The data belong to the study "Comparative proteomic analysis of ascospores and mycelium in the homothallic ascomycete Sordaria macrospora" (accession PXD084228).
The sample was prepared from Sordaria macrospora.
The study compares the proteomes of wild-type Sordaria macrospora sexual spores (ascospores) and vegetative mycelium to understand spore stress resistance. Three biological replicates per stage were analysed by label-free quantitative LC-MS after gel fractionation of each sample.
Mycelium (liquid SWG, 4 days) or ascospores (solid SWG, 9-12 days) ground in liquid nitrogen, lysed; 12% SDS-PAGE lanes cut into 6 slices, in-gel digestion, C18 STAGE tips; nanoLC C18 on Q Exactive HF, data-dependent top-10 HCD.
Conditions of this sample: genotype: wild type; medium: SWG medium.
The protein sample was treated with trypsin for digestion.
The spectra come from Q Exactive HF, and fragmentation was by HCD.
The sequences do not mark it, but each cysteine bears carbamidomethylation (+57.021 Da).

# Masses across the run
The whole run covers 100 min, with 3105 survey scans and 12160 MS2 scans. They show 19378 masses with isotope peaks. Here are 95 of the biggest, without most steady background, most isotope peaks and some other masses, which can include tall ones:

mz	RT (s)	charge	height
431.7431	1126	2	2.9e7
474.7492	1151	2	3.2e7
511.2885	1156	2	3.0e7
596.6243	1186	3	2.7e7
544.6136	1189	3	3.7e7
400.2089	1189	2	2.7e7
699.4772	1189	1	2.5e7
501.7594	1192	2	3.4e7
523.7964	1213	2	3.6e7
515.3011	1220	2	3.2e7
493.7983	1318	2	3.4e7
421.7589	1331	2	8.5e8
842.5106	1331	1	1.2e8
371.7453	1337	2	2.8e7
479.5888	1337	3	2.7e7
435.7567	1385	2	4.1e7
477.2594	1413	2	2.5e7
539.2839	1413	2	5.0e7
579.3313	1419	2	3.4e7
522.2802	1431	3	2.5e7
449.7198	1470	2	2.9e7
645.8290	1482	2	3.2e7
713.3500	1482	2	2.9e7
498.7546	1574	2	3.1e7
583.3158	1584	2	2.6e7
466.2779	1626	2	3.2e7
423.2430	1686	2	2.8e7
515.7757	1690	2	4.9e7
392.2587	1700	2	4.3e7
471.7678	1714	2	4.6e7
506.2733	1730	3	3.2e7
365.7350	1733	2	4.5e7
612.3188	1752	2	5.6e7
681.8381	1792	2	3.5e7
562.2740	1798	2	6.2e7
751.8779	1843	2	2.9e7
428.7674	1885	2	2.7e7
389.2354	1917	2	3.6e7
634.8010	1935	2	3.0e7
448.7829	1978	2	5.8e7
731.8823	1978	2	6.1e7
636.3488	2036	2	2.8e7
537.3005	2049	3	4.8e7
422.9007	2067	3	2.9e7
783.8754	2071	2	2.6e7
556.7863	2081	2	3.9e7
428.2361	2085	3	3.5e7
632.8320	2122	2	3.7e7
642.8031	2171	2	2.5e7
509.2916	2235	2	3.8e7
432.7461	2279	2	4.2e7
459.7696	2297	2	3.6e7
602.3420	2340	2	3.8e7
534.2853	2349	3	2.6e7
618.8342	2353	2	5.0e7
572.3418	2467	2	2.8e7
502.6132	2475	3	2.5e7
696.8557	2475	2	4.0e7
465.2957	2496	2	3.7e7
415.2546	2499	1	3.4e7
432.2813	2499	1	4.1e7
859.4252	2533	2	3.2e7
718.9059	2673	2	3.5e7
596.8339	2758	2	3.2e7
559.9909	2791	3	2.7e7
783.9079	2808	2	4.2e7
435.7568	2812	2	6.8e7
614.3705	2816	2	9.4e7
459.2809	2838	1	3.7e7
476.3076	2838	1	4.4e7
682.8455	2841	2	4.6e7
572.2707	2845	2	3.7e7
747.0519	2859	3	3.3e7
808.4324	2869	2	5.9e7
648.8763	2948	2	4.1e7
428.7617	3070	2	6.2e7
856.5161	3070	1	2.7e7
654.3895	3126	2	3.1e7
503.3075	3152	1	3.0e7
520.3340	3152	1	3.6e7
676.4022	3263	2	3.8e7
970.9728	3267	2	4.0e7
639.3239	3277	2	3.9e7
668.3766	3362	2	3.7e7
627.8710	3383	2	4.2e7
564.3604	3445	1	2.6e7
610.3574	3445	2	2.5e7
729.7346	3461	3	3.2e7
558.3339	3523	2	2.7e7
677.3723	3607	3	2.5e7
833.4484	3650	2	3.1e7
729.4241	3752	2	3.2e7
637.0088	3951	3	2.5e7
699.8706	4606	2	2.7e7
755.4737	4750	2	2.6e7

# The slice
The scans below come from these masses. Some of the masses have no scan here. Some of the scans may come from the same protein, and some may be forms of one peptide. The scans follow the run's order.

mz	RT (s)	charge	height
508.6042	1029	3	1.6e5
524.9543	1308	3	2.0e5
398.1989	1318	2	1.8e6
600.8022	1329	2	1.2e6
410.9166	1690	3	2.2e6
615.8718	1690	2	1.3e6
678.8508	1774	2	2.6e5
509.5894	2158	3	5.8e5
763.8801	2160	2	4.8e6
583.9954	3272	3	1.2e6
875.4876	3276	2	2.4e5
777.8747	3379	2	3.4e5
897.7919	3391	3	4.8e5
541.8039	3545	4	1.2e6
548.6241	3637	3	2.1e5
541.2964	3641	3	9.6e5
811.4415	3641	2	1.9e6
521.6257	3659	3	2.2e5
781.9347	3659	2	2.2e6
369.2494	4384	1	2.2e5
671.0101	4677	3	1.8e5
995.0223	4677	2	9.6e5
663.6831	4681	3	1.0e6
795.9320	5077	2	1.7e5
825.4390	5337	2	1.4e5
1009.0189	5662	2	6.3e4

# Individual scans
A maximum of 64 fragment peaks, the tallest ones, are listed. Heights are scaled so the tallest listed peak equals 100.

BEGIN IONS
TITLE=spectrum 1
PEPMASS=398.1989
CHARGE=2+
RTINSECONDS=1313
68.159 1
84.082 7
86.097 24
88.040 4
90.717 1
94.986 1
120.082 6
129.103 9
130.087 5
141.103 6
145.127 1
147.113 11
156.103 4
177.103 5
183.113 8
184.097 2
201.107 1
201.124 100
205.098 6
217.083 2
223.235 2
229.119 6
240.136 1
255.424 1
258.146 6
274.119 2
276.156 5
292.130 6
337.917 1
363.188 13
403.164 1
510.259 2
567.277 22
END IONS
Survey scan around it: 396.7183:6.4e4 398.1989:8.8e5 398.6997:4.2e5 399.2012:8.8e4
Peak assignments: 147.113 (y1) | 276.156 (y2) | 363.188 (y3) | 510.259 (y4) | 567.277 (y5) | 229.119 (b2) | 129.103 (y1-H2O) | 130.087 (y1-NH3) | 88.040 (a1) | 201.124 (a2) | 258.146 (a3) | 177.103 (GF-CO internal) | 205.098 (GF internal) | 217.083 (SE internal) | 274.119 (GFS-H2O internal) | 292.130 (GFS internal) | 84.082 (imm K-NH3) | 86.097 (imm L/I) | 120.082 (imm F)
Best hit: DLGFSEK (firm, 99%)
Protein: Adenylyl-sulfate kinase (SMACR_08456, A0A8S8ZC33)

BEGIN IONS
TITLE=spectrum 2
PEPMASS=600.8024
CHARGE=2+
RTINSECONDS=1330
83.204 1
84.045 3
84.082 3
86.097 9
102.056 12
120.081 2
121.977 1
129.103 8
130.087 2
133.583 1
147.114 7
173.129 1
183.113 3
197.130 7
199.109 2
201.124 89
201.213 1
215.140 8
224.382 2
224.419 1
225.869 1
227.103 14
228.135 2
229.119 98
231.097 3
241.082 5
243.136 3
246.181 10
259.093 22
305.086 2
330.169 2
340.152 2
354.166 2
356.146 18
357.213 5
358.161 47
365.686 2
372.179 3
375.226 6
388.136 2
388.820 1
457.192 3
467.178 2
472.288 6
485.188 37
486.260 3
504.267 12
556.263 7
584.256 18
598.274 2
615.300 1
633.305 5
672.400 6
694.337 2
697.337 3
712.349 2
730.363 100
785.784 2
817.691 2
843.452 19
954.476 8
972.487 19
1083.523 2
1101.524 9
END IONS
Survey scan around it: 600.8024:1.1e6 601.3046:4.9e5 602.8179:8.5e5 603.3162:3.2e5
Peak assignments: 147.114 (y1) | 246.181 (y2) | 375.226 (y3) | 504.267 (y4) | 633.305 (y5) | 730.363 (y6) | 365.686 (y6++) | 843.452 (y7) | 972.487 (y8) | 1101.524 (y9) | 229.119 (b2) | 358.161 (b3) | 697.337 (b6) | 129.103 (y1-H2O) | 130.087 (y1-NH3) | 357.213 (y3-H2O) | 486.260 (y4-H2O) | 615.300 (y5-H2O) | 712.349 (y6-H2O) | 954.476 (y8-H2O) | 1083.523 (y9-H2O) | 340.152 (b3-H2O) | 201.124 (a2) | 330.169 (a3) | 199.109 (PE-CO internal) | 215.140 (EL-CO internal) | 227.103 (PE internal) | 231.097 (EE-CO internal) | 241.082 (EE-H2O internal) | 243.136 (EL internal) | 259.093 (EE internal) | 354.166 (EEL-H2O internal) | 356.146 (PEE internal) | 372.179 (EEL internal) | 388.136 (EEE internal) | 485.188 (PEEE internal) | 584.256 (PEEEV internal) | 84.045 (imm E-H2O) | 84.082 (imm K-NH3) | 86.097 (imm L/I) | 102.056 (imm E)
Best hit: VEELPEEEVK (firm, 99%)
Protein: Nascent polypeptide-associated complex subunit alpha (SMACR_01320, A0A8S8ZSP6)

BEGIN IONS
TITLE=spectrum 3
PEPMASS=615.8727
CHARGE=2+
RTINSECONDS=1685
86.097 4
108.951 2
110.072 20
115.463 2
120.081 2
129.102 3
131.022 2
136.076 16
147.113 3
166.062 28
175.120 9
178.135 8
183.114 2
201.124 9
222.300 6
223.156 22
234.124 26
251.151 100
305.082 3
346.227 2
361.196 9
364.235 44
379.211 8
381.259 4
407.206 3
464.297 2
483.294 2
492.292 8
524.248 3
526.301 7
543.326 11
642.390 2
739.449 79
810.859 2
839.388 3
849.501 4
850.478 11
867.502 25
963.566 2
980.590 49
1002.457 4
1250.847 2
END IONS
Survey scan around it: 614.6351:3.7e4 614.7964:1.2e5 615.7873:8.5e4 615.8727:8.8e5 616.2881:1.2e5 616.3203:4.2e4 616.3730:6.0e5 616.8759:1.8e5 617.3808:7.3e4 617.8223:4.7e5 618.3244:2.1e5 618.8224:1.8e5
Peak assignments: 175.120 (y1) | 543.326 (y5) | 642.390 (y6) | 739.449 (y7) | 867.502 (y8) | 980.590 (y9) | 251.151 (b2) | 364.235 (b3) | 492.292 (b4) | 526.301 (y5-NH3) | 849.501 (y8-H2O) | 850.478 (y8-NH3) | 963.566 (y9-NH3) | 346.227 (b3-H2O) | 223.156 (a2) | 464.297 (a4) | 379.211 (HLQ internal) | 86.097 (imm L/I) | 110.072 (imm H)
Best hit: LHLQPVPGITR (firm, 99%)
Protein: Nascent polypeptide-associated complex subunit alpha (SMACR_01320, A0A8S8ZSP6)

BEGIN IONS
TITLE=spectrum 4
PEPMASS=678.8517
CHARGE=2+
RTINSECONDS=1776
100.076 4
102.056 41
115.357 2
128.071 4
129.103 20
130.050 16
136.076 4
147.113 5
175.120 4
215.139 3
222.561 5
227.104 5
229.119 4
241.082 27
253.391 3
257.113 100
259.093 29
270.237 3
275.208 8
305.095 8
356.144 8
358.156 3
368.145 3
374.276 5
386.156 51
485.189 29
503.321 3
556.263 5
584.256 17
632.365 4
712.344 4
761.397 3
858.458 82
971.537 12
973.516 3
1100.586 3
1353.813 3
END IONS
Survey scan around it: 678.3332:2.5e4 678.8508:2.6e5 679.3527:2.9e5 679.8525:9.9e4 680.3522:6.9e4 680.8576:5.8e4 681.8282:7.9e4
Peak assignments: 147.113 (y1) | 275.208 (y2) | 374.276 (y3) | 503.321 (y4) | 632.365 (y5) | 761.397 (y6) | 858.458 (y7) | 971.537 (y8) | 1100.586 (y9) | 128.071 (b1) | 257.113 (b2) | 386.156 (b3) | 129.103 (y1-H2O) | 368.145 (b3-H2O) | 100.076 (a1) | 229.119 (a2) | 358.156 (a3) | 227.104 (PE internal) | 241.082 (EE-H2O internal) | 259.093 (EE internal) | 356.144 (PEE internal) | 485.189 (PEEE internal) | 584.256 (PEEEV internal) | 102.056 (imm E)
Best hit: (fo)-VEELPEEEVKK (good, 85%)
Protein: Nascent polypeptide-associated complex subunit alpha (SMACR_01320, A0A8S8ZSP6)

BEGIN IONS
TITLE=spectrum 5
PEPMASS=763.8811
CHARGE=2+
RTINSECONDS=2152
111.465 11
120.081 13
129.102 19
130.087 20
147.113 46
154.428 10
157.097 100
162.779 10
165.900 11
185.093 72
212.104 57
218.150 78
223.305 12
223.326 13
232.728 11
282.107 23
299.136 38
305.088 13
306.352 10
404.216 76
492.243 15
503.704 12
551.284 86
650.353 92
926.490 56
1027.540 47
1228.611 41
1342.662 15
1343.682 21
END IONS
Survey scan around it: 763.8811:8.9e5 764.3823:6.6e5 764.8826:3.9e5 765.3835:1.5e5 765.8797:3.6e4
Peak assignments: 147.113 (y1) | 218.150 (y2) | 404.216 (y4) | 551.284 (y5) | 650.353 (y6) | 926.490 (y8) | 1027.540 (y9) | 1228.611 (y11) | 1342.662 (y12) | 185.093 (b2) | 299.136 (b3) | 129.102 (y1-H2O) | 130.087 (y1-NH3) | 282.107 (b3-NH3) | 157.097 (a2) | 212.104 (PN internal) | 492.243 (NTYI internal) | 120.081 (imm F)
Best hit: SPNSNTYIVFGEAK (firm, 99%)
Protein: Nascent polypeptide-associated complex subunit alpha (SMACR_01320, A0A8S8ZSP6)

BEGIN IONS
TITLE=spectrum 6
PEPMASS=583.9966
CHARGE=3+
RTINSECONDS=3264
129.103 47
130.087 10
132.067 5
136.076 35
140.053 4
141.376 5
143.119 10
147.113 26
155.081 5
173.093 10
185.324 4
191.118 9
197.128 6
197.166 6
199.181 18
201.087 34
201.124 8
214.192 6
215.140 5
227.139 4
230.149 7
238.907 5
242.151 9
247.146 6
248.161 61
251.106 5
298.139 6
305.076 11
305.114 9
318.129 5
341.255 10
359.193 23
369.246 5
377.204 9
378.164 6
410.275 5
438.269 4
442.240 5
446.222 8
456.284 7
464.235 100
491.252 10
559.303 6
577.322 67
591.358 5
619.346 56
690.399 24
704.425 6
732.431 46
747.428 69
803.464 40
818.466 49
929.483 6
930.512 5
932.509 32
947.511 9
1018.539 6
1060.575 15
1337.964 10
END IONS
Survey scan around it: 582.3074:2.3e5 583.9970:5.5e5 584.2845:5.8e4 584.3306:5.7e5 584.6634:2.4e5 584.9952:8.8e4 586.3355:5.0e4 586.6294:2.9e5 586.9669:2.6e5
Peak assignments: 147.113 (y1) | 248.161 (y2) | 377.204 (y3) | 464.235 (y4) | 577.322 (y5) | 690.399 (y6) | 747.428 (y7) | 818.466 (y8) | 947.511 (y9) | 1018.539 (y10) | 341.255 (b3) | 456.284 (b4) | 619.346 (b5) | 732.431 (b6) | 803.464 (b7) | 932.509 (b8) | 1060.575 (b10) | 129.103 (y1-H2O) | 130.087 (y1-NH3) | 230.149 (y2-H2O) | 359.193 (y3-H2O) | 446.222 (y4-H2O) | 559.303 (y5-H2O) | 929.483 (y9-H2O) | 438.269 (b4-H2O) | 214.192 (a2) | 173.093 (AE-CO internal) | 201.087 (AE internal) | 201.124 (IS internal) | 242.151 (AGL internal) | 318.129 (SET internal) | 378.164 (VDY internal) | 491.252 (IVDY internal) | 136.076 (imm Y)
Best hit: KIVDYLAEAGLISETK (firm, 99%)
Protein: Adenylyl-sulfate kinase (SMACR_08456, A0A8S8ZC33)

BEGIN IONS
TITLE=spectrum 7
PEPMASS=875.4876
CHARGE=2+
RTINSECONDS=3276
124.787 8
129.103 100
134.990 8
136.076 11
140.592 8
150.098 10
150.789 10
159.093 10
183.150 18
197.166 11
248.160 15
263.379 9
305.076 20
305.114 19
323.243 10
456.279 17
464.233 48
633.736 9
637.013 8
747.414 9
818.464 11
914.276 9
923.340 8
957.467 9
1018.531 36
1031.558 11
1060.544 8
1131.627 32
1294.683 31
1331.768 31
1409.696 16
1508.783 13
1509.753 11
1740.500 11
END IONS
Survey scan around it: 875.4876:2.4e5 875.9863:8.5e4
The same neutral mass as scan 6, at another charge and at about the same time. Shared peaks include scan 6's b4, y2, y4, y7, y8 and y10.
Peak assignments: 248.160 (y2) | 464.233 (y4) | 747.414 (y7) | 818.464 (y8) | 1018.531 (y10) | 1131.627 (y11) | 1294.683 (y12) | 1409.696 (y13) | 1508.783 (y14) | 456.279 (b4) | 129.103 (y1-H2O) | 323.243 (b3-H2O) | 136.076 (imm Y)
Best hit: KIVDYLAEAGLISETK (firm, 99%)
Protein: Adenylyl-sulfate kinase (SMACR_08456, A0A8S8ZC33)

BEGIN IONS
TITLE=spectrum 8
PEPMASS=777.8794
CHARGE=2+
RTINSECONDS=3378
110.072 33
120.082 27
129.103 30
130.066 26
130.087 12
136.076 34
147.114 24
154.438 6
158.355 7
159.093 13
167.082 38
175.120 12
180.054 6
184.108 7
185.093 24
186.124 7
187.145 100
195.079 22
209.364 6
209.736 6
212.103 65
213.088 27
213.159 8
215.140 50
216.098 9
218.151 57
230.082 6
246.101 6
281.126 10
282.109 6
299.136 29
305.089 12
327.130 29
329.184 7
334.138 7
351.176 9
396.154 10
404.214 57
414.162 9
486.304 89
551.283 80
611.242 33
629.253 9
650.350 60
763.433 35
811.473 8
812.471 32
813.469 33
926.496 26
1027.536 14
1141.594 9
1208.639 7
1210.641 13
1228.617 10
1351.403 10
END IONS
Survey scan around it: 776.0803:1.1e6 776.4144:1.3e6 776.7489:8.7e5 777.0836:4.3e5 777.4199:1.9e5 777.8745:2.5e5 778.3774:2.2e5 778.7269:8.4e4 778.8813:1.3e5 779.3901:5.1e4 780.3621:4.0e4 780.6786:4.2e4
Against scan 5, the neutral mass is about 28.00 Da heavier. The peaks in common include scan 5's y1, y2, y4, y5, y6, y8, y9 and y11. Moved by the same mass: that scan's b2 to 213.088, b3 to 327.130.
Peak assignments: 147.114 (y1) | 218.151 (y2) | 404.214 (y4) | 551.283 (y5) | 650.350 (y6) | 763.433 (y7) | 926.496 (y8) | 1027.536 (y9) | 1141.594 (y10) | 1228.617 (y11) | 213.088 (b2) | 327.130 (b3) | 414.162 (b4) | 629.253 (b6) | 129.103 (y1-H2O) | 130.087 (y1-NH3) | 329.184 (y3-H2O) | 195.079 (b2-H2O) | 396.154 (b4-H2O) | 611.242 (b6-H2O) | 185.093 (a2) | 299.136 (a3) | 184.108 (PN-CO internal) | 212.103 (PN internal) | 213.159 (IV internal) | 216.098 (NT internal) | 334.138 (FGE internal) | 120.082 (imm F) | 136.076 (imm Y)
Best hit: (fo)-SPNSNTYIVFGEAK (fair, 80%); alternatively SPNS(fo)NTYIVFGEAK (speculative, 5%)
The site of the modification is ambiguous.
Protein: Nascent polypeptide-associated complex subunit alpha (SMACR_01320, A0A8S8ZSP6)

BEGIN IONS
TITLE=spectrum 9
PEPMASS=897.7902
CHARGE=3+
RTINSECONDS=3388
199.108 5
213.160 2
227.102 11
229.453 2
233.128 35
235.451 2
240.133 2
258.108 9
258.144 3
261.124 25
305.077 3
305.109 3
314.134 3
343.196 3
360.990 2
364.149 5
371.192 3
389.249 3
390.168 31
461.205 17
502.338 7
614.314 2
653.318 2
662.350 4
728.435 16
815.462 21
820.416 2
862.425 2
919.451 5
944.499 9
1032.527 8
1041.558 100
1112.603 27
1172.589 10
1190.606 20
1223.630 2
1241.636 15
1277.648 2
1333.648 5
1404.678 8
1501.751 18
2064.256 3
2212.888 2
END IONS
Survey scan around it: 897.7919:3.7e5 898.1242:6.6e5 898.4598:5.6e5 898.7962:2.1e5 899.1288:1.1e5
Peak assignments: 389.249 (y3) | 502.338 (y4) | 728.435 (y6) | 815.462 (y7) | 944.499 (y8) | 1041.558 (y9) | 1112.603 (y10) | 1241.636 (y11) | 1501.751 (y13) | 258.108 (b3) | 371.192 (b4) | 614.314 (b6) | 862.425 (b8) | 919.451 (b9) | 1032.527 (b10) | 1190.606 (b12) | 1223.630 (y11-H2O) | 1172.589 (b12-H2O) | 343.196 (a4) | 199.108 (PE-CO internal) | 227.102 (PE internal) | 233.128 (PY-CO internal) | 240.133 (GIS-H2O internal) | 258.144 (GIS internal) | 261.124 (PY internal) | 314.134 (PES internal) | 364.149 (DFT internal) | 390.168 (PYE internal) | 461.205 (APYE internal) | 653.318 (PESPEI internal)
Best hit: AGEIKDFTGISAPYEAPESPEITIR (firm, 99%)
Protein: Adenylyl-sulfate kinase (SMACR_08456, A0A8S8ZC33)

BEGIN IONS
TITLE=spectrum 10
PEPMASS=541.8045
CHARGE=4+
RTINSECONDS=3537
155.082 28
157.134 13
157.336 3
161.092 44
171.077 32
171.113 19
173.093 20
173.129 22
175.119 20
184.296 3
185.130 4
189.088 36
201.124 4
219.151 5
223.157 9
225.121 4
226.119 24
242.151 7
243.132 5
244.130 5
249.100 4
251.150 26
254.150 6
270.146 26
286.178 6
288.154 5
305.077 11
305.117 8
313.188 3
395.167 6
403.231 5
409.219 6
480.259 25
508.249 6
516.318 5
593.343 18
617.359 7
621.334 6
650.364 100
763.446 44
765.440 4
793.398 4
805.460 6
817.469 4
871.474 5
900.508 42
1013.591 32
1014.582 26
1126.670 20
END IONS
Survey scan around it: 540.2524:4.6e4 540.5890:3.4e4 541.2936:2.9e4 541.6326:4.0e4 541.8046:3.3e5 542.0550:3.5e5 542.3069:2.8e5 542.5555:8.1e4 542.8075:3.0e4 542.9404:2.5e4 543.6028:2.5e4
Peak assignments: 175.119 (y1) | 409.219 (y3) | 480.259 (y4) | 593.343 (y5) | 650.364 (y6) | 763.446 (y7) | 900.508 (y8) | 1013.591 (y9) | 1126.670 (y10) | 817.469 (y14++) | 189.088 (b2) | 288.154 (b3) | 171.077 (b2-H2O) | 270.146 (b3-H2O) | 161.092 (a2) | 155.082 (AT-H2O internal) | 157.134 (AL-CO internal) | 171.113 (VA internal) | 173.093 (AT internal) | 173.129 (TV-CO internal) | 185.130 (AL internal) | 201.124 (TV internal) | 223.157 (HL-CO internal) | 226.119 (ATA-H2O internal) | 242.151 (GLA internal) | 243.132 (LE internal) | 244.130 (ATA internal) | 251.150 (HL internal) | 286.178 (TAL internal) | 313.188 (GLAA internal) | 395.167 (EQH internal) | 508.249 (LEQH internal)
Best hit: STVATALEQHLLHIGLAAYR (firm, 99%)
Protein: Adenylyl-sulfate kinase (SMACR_08456, A0A8S8ZC33)

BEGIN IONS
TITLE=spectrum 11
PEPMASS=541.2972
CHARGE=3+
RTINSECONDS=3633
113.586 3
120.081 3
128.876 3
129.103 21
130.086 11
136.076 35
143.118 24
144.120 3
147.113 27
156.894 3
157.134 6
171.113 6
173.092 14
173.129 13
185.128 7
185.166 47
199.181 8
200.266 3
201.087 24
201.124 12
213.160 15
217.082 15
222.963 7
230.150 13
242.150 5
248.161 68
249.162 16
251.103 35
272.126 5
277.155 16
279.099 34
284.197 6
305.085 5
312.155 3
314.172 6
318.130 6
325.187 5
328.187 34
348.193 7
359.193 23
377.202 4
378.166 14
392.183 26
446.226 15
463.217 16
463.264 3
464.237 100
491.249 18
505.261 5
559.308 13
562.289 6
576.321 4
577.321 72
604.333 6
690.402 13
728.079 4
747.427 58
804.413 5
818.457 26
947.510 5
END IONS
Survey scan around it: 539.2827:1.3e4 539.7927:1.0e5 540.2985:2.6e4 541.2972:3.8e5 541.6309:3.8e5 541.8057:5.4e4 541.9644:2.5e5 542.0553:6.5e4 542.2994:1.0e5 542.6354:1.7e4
Compared with scan 7, the neutral mass is about 128.09 Da lighter. The peaks in common include scan 7's y2, y4, y7 and y8. Moved by the same mass: that scan's b4 to 328.187 (b3 here).
Peak assignments: 147.113 (y1) | 248.161 (y2) | 377.202 (y3) | 464.237 (y4) | 577.321 (y5) | 690.402 (y6) | 747.427 (y7) | 818.457 (y8) | 947.510 (y9) | 213.160 (b2) | 328.187 (b3) | 491.249 (b4) | 604.333 (b5) | 804.413 (b7) | 129.103 (y1-H2O) | 130.086 (y1-NH3) | 230.150 (y2-H2O) | 359.193 (y3-H2O) | 446.226 (y4-H2O) | 559.308 (y5-H2O) | 185.166 (a2) | 143.118 (GL-CO internal) | 157.134 (LA-CO internal) | 171.113 (GL internal) | 173.092 (AE-CO internal) | 173.129 (IS-CO internal) | 185.128 (LA internal) | 201.087 (AE internal) | 201.124 (IS internal) | 217.082 (SE internal) | 242.150 (AGL internal) | 249.162 (YL-CO internal) | 251.103 (DY-CO internal) | 272.126 (AEA internal) | 277.155 (YL internal) | 279.099 (DY internal) | 284.197 (GLI internal) | 314.172 (LAE internal) | 318.130 (SET internal) | 348.193 (YLA internal) | 378.166 (VDY internal) | 392.183 (DYL internal) | 463.217 (DYLA internal) | 136.076 (imm Y) | 144.120 (GL-CO internal M+1)
Best hit: IVDYLAEAGLISETK (firm, 99%)
Protein: Adenylyl-sulfate kinase (SMACR_08456, A0A8S8ZC33)

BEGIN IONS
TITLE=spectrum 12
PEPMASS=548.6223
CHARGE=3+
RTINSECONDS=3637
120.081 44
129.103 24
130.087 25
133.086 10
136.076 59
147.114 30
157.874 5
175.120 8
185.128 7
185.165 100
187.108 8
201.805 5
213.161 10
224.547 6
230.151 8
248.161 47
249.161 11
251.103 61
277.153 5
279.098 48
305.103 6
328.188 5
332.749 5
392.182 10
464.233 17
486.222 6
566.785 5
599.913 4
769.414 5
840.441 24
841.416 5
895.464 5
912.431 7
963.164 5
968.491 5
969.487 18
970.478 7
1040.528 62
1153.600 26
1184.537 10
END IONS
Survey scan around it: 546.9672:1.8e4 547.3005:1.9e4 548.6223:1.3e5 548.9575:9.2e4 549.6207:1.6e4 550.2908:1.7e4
Against scan 11, the neutral mass is about 21.98 Da heavier. Recurring here: scan 11's b2, b3, y1 and y2. Shifted by that mass: that scan's y4 to 486.222, y7 to 769.414, y8 to 840.441, y9 to 969.487.
Peak assignments: 147.114 (y1) | 248.161 (y2) | 486.222 (y4) | 769.414 (y7) | 840.441 (y8) | 969.487 (y9) | 1040.528 (y10) | 1153.600 (y11) | 213.161 (b2) | 328.188 (b3) | 129.103 (y1-H2O) | 130.087 (y1-NH3) | 230.151 (y2-H2O) | 185.165 (a2) | 185.128 (LA internal) | 251.103 (DY-CO internal) | 279.098 (DY internal) | 392.182 (DYL internal) | 136.076 (imm Y)
Best hit: IVDYLAEAGLISETK, carrying a sodium ion in place of a proton (+21.982 Da) at an undetermined site (good, 90%)
Protein: Adenylyl-sulfate kinase (SMACR_08456, A0A8S8ZC33)

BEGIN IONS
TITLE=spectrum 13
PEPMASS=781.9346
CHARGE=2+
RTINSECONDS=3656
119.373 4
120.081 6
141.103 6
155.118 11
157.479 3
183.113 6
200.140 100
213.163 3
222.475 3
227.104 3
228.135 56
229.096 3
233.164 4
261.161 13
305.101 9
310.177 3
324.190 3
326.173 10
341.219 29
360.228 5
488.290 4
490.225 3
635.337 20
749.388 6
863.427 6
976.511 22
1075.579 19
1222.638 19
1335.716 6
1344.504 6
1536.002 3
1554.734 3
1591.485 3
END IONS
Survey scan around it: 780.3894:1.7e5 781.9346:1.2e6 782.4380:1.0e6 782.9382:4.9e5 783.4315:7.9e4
Peak assignments: 310.177 (y2) | 635.337 (y5) | 749.388 (y6) | 863.427 (y7) | 976.511 (y8) | 1075.579 (y9) | 1222.638 (y10) | 228.135 (b2) | 341.219 (b3) | 488.290 (b4) | 324.190 (b3-NH3) | 200.140 (a2) | 227.104 (PE internal) | 233.164 (LF-CO internal) | 261.161 (LF internal) | 326.173 (PEV internal) | 360.228 (LFV internal) | 120.081 (imm F)
Best hit: NILFVINNPEVYK (firm, 99%)
Protein: Nascent polypeptide-associated complex subunit alpha (SMACR_01320, A0A8S8ZSP6)

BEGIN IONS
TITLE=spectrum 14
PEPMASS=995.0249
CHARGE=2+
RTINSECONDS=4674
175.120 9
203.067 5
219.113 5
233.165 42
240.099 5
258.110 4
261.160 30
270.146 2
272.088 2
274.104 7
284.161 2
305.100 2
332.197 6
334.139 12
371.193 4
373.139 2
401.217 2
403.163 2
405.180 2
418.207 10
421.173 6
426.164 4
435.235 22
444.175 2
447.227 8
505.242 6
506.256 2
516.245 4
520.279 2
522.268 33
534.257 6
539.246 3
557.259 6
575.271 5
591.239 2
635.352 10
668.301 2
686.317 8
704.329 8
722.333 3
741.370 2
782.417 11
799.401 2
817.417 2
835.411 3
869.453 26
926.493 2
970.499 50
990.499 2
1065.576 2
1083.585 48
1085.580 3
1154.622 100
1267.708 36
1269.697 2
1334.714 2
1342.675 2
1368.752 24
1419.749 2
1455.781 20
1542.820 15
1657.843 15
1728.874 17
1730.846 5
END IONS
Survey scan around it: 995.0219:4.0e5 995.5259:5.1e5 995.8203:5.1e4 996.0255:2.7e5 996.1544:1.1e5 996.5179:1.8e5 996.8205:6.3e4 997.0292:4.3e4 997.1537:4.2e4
Peak assignments: 175.120 (y1) | 435.235 (y3) | 522.268 (y4) | 635.352 (y5) | 782.417 (y6) | 869.453 (y7) | 970.499 (y8) | 1083.585 (y9) | 1154.622 (y10) | 1267.708 (y11) | 1368.752 (y12) | 1455.781 (y13) | 1542.820 (y14) | 1657.843 (y15) | 1728.874 (y16) | 261.160 (b2) | 332.197 (b3) | 447.227 (b4) | 534.257 (b5) | 722.333 (b7) | 418.207 (y3-NH3) | 505.242 (y4-NH3) | 1065.576 (y9-H2O) | 516.245 (b5-H2O) | 704.329 (b7-H2O) | 817.417 (b8-H2O) | 233.165 (a2) | 203.067 (DS internal) | 219.113 (FA internal) | 274.104 (ADS internal) | 334.139 (FAD internal) | 421.173 (FADS internal)
Best hit: LFADSSTIALTSFISPYR (firm, 99%)
Protein: Adenylyl-sulfate kinase (SMACR_08456, A0A8S8ZC33)

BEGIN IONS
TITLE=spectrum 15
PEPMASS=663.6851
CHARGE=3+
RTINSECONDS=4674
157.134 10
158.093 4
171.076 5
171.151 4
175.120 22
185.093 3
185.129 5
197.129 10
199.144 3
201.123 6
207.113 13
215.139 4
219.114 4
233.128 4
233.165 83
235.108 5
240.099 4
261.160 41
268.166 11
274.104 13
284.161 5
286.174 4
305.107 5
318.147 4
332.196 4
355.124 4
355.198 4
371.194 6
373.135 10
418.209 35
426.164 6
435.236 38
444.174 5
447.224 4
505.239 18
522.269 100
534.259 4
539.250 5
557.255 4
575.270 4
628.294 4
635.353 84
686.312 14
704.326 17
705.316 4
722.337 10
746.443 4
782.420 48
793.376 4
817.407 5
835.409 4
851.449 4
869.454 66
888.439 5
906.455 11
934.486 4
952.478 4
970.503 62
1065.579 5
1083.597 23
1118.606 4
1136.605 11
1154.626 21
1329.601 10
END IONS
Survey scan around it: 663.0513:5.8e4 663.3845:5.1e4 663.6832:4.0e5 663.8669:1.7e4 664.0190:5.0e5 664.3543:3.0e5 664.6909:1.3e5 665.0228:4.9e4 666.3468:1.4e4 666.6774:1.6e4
Same neutral mass as scan 14, at another charge and at about the same time. Recurring here: that scan's y3, y4, y5, y6, y7, y8, y9 and y10.
Peak assignments: 175.120 (y1) | 435.236 (y3) | 522.269 (y4) | 635.353 (y5) | 782.420 (y6) | 869.454 (y7) | 970.503 (y8) | 1083.597 (y9) | 1154.626 (y10) | 261.160 (b2) | 332.196 (b3) | 447.224 (b4) | 534.259 (b5) | 722.337 (b7) | 906.455 (b9) | 158.093 (y1-NH3) | 418.209 (y3-NH3) | 505.239 (y4-NH3) | 851.449 (y7-H2O) | 1065.579 (y9-H2O) | 1136.605 (y10-H2O) | 704.326 (b7-H2O) | 817.407 (b8-H2O) | 888.439 (b9-H2O) | 233.165 (a2) | 157.134 (IA-CO internal) | 185.093 (SP internal) | 185.129 (IA internal) | 197.129 (TI-H2O internal) | 201.123 (IS internal) | 207.113 (SF-CO internal) | 215.139 (TI internal) | 219.114 (FA internal) | 235.108 (SF internal) | 268.166 (TIA-H2O internal) | 274.104 (ADS internal) | 286.174 (TIA internal)
Best hit: LFADSSTIALTSFISPYR (firm, 99%)
Protein: Adenylyl-sulfate kinase (SMACR_08456, A0A8S8ZC33)

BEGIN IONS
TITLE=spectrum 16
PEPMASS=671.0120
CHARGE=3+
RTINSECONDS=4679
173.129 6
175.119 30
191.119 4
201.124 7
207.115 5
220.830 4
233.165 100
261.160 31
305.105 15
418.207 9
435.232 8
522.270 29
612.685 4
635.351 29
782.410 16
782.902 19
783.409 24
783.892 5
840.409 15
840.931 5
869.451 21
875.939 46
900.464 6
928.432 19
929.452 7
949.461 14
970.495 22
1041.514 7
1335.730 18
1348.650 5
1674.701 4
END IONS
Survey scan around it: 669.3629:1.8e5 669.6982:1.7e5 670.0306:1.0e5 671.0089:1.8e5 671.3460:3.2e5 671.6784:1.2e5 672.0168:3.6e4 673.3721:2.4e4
Against scan 14, the neutral mass is about 21.98 Da heavier. Shared peaks include scan 14's b2, y1, y3, y4, y5, y6, y7 and y8.
Peak assignments: 175.119 (y1) | 435.232 (y3) | 522.270 (y4) | 635.351 (y5) | 782.410 (y6) | 869.451 (y7) | 970.495 (y8) | 840.409 (y15++) | 875.939 (y16++) | 949.461 (y17++) | 261.160 (b2) | 928.432 (b9) | 1041.514 (b10) | 418.207 (y3-NH3) | 233.165 (a2) | 173.129 (IS-CO internal) | 201.124 (IS internal)
Best hit: LFADSSTIALTSFISPYR + a sodium ion in place of a proton (+21.982 Da) (site open) (good, 90%)
Protein: Adenylyl-sulfate kinase (SMACR_08456, A0A8S8ZC33)

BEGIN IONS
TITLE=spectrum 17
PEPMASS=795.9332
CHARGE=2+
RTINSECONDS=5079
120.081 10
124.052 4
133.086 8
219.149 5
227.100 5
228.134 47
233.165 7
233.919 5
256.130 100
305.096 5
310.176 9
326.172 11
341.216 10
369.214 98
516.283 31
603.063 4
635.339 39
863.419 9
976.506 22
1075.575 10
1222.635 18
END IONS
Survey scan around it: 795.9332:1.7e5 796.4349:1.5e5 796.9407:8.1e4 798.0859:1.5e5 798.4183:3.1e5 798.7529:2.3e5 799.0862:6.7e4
Against scan 13, this peptide measures about 28.00 Da heavier. Shared peaks include scan 13's y2, y5, y7, y8, y9 and y10. Shifted by that mass: scan 13's b2 to 256.130, b3 to 369.214, b4 to 516.283.
Peak assignments: 310.176 (y2) | 635.339 (y5) | 863.419 (y7) | 976.506 (y8) | 1075.575 (y9) | 1222.635 (y10) | 256.130 (b2) | 369.214 (b3) | 516.283 (b4) | 228.134 (a2) | 341.216 (a3) | 227.100 (PE internal) | 326.172 (PEV internal) | 120.081 (imm F)
Best hit: (fo)-NILFVINNPEVYK (good, 85%)
Protein: Nascent polypeptide-associated complex subunit alpha (SMACR_01320, A0A8S8ZSP6)

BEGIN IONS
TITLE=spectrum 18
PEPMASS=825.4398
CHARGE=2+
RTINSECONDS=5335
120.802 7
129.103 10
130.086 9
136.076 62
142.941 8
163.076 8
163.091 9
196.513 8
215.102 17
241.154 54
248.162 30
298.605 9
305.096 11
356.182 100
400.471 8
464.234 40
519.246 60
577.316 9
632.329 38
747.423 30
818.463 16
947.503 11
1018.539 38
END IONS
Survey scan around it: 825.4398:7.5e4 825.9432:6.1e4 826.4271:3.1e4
Compared with scan 11, the neutral mass is about 28.00 Da heavier. The peaks in common include scan 11's y2, y4, y5, y7, y8 and y9. Moved by the same mass: that scan's b2 to 241.154, b3 to 356.182, b4 to 519.246, b5 to 632.329.
Peak assignments: 248.162 (y2) | 464.234 (y4) | 577.316 (y5) | 747.423 (y7) | 818.463 (y8) | 947.503 (y9) | 1018.539 (y10) | 241.154 (b2) | 356.182 (b3) | 519.246 (b4) | 632.329 (b5) | 129.103 (y1-H2O) | 130.086 (y1-NH3) | 215.102 (VD internal) | 136.076 (imm Y)
Best hit: (fo)-IVDYLAEAGLISETK (good, 90%)
Protein: Adenylyl-sulfate kinase (SMACR_08456, A0A8S8ZC33)

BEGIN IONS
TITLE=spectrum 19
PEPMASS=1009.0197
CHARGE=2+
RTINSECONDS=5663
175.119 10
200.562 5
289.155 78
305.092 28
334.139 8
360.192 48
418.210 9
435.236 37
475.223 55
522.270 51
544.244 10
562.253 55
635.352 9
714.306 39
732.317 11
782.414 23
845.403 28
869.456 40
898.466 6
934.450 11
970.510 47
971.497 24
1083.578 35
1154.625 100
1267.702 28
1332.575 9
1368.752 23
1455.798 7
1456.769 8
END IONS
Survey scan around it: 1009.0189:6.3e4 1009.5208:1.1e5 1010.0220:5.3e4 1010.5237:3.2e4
Relative to scan 14, the neutral mass is about 27.99 Da heavier. Shared peaks include that scan's y6, y7, y8, y9, y10, y11, y12 and y13. Moved by the same mass: that scan's b2 to 289.155, b3 to 360.192, b4 to 475.223, b5 to 562.253.
Peak assignments: 175.119 (y1) | 435.236 (y3) | 522.270 (y4) | 635.352 (y5) | 782.414 (y6) | 869.456 (y7) | 970.510 (y8) | 1083.578 (y9) | 1154.625 (y10) | 1267.702 (y11) | 1368.752 (y12) | 1455.798 (y13) | 289.155 (b2) | 360.192 (b3) | 475.223 (b4) | 562.253 (b5) | 934.450 (b9) | 418.210 (y3-NH3) | 544.244 (b5-H2O) | 732.317 (b7-H2O) | 845.403 (b8-H2O) | 334.139 (FAD internal)
Best hit: (fo)-LFADSSTIALTSFISPYR (good, 90%)
Protein: Adenylyl-sulfate kinase (SMACR_08456, A0A8S8ZC33)

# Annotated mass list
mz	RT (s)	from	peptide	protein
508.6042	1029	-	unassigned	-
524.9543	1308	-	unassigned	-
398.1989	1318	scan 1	DLGFSEK	Adenylyl-sulfate kinase (A0A8S8ZC33)
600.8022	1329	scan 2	VEELPEEEVK	Nascent polypeptide-associated complex subunit alpha (A0A8S8ZSP6)
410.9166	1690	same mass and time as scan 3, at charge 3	LHLQPVPGITR	Nascent polypeptide-associated complex subunit alpha (A0A8S8ZSP6)
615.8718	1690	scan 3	LHLQPVPGITR	Nascent polypeptide-associated complex subunit alpha (A0A8S8ZSP6)
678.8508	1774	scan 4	(fo)-VEELPEEEVKK	Nascent polypeptide-associated complex subunit alpha (A0A8S8ZSP6)
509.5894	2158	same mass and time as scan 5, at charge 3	SPNSNTYIVFGEAK	Nascent polypeptide-associated complex subunit alpha (A0A8S8ZSP6)
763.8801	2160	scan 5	SPNSNTYIVFGEAK	Nascent polypeptide-associated complex subunit alpha (A0A8S8ZSP6)
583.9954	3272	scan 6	KIVDYLAEAGLISETK	Adenylyl-sulfate kinase (A0A8S8ZC33)
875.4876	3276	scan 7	KIVDYLAEAGLISETK	Adenylyl-sulfate kinase (A0A8S8ZC33)
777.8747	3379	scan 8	(fo)-SPNSNTYIVFGEAK (site uncertain)	Nascent polypeptide-associated complex subunit alpha (A0A8S8ZSP6)
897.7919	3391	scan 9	AGEIKDFTGISAPYEAPESPEITIR	Adenylyl-sulfate kinase (A0A8S8ZC33)
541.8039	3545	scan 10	STVATALEQHLLHIGLAAYR	Adenylyl-sulfate kinase (A0A8S8ZC33)
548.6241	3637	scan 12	IVDYLAEAGLISETK + a sodium ion in place of a proton (+21.982 Da) (site open)	Adenylyl-sulfate kinase (A0A8S8ZC33)
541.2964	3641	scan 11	IVDYLAEAGLISETK	Adenylyl-sulfate kinase (A0A8S8ZC33)
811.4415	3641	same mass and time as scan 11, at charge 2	IVDYLAEAGLISETK	Adenylyl-sulfate kinase (A0A8S8ZC33)
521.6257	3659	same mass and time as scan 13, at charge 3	NILFVINNPEVYK	Nascent polypeptide-associated complex subunit alpha (A0A8S8ZSP6)
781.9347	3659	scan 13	NILFVINNPEVYK	Nascent polypeptide-associated complex subunit alpha (A0A8S8ZSP6)
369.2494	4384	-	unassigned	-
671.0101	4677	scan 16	LFADSSTIALTSFISPYR + a sodium ion in place of a proton (+21.982 Da) (site open)	Adenylyl-sulfate kinase (A0A8S8ZC33)
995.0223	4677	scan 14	LFADSSTIALTSFISPYR	Adenylyl-sulfate kinase (A0A8S8ZC33)
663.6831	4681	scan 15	LFADSSTIALTSFISPYR	Adenylyl-sulfate kinase (A0A8S8ZC33)
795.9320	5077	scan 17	(fo)-NILFVINNPEVYK	Nascent polypeptide-associated complex subunit alpha (A0A8S8ZSP6)
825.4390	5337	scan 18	(fo)-IVDYLAEAGLISETK	Adenylyl-sulfate kinase (A0A8S8ZC33)
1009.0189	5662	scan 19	(fo)-LFADSSTIALTSFISPYR	Adenylyl-sulfate kinase (A0A8S8ZC33)

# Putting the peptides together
- Scans 1, 6, 7, 9, 10, 11, 12, 14, 15, 16, 18 and 19: 6 peptides of Adenylyl-sulfate kinase (SMACR_08456, A0A8S8ZC33). These scans cover residues 38-57, 70-76, 91-108, 157-181 and 193-208 of its 211 residues.
- Scans 2, 3, 4, 5, 8, 13 and 17: 5 peptides of Nascent polypeptide-associated complex subunit alpha (SMACR_01320, A0A8S8ZSP6). These scans cover residues 6-16, 62-72 and 80-106 of its 200 residues.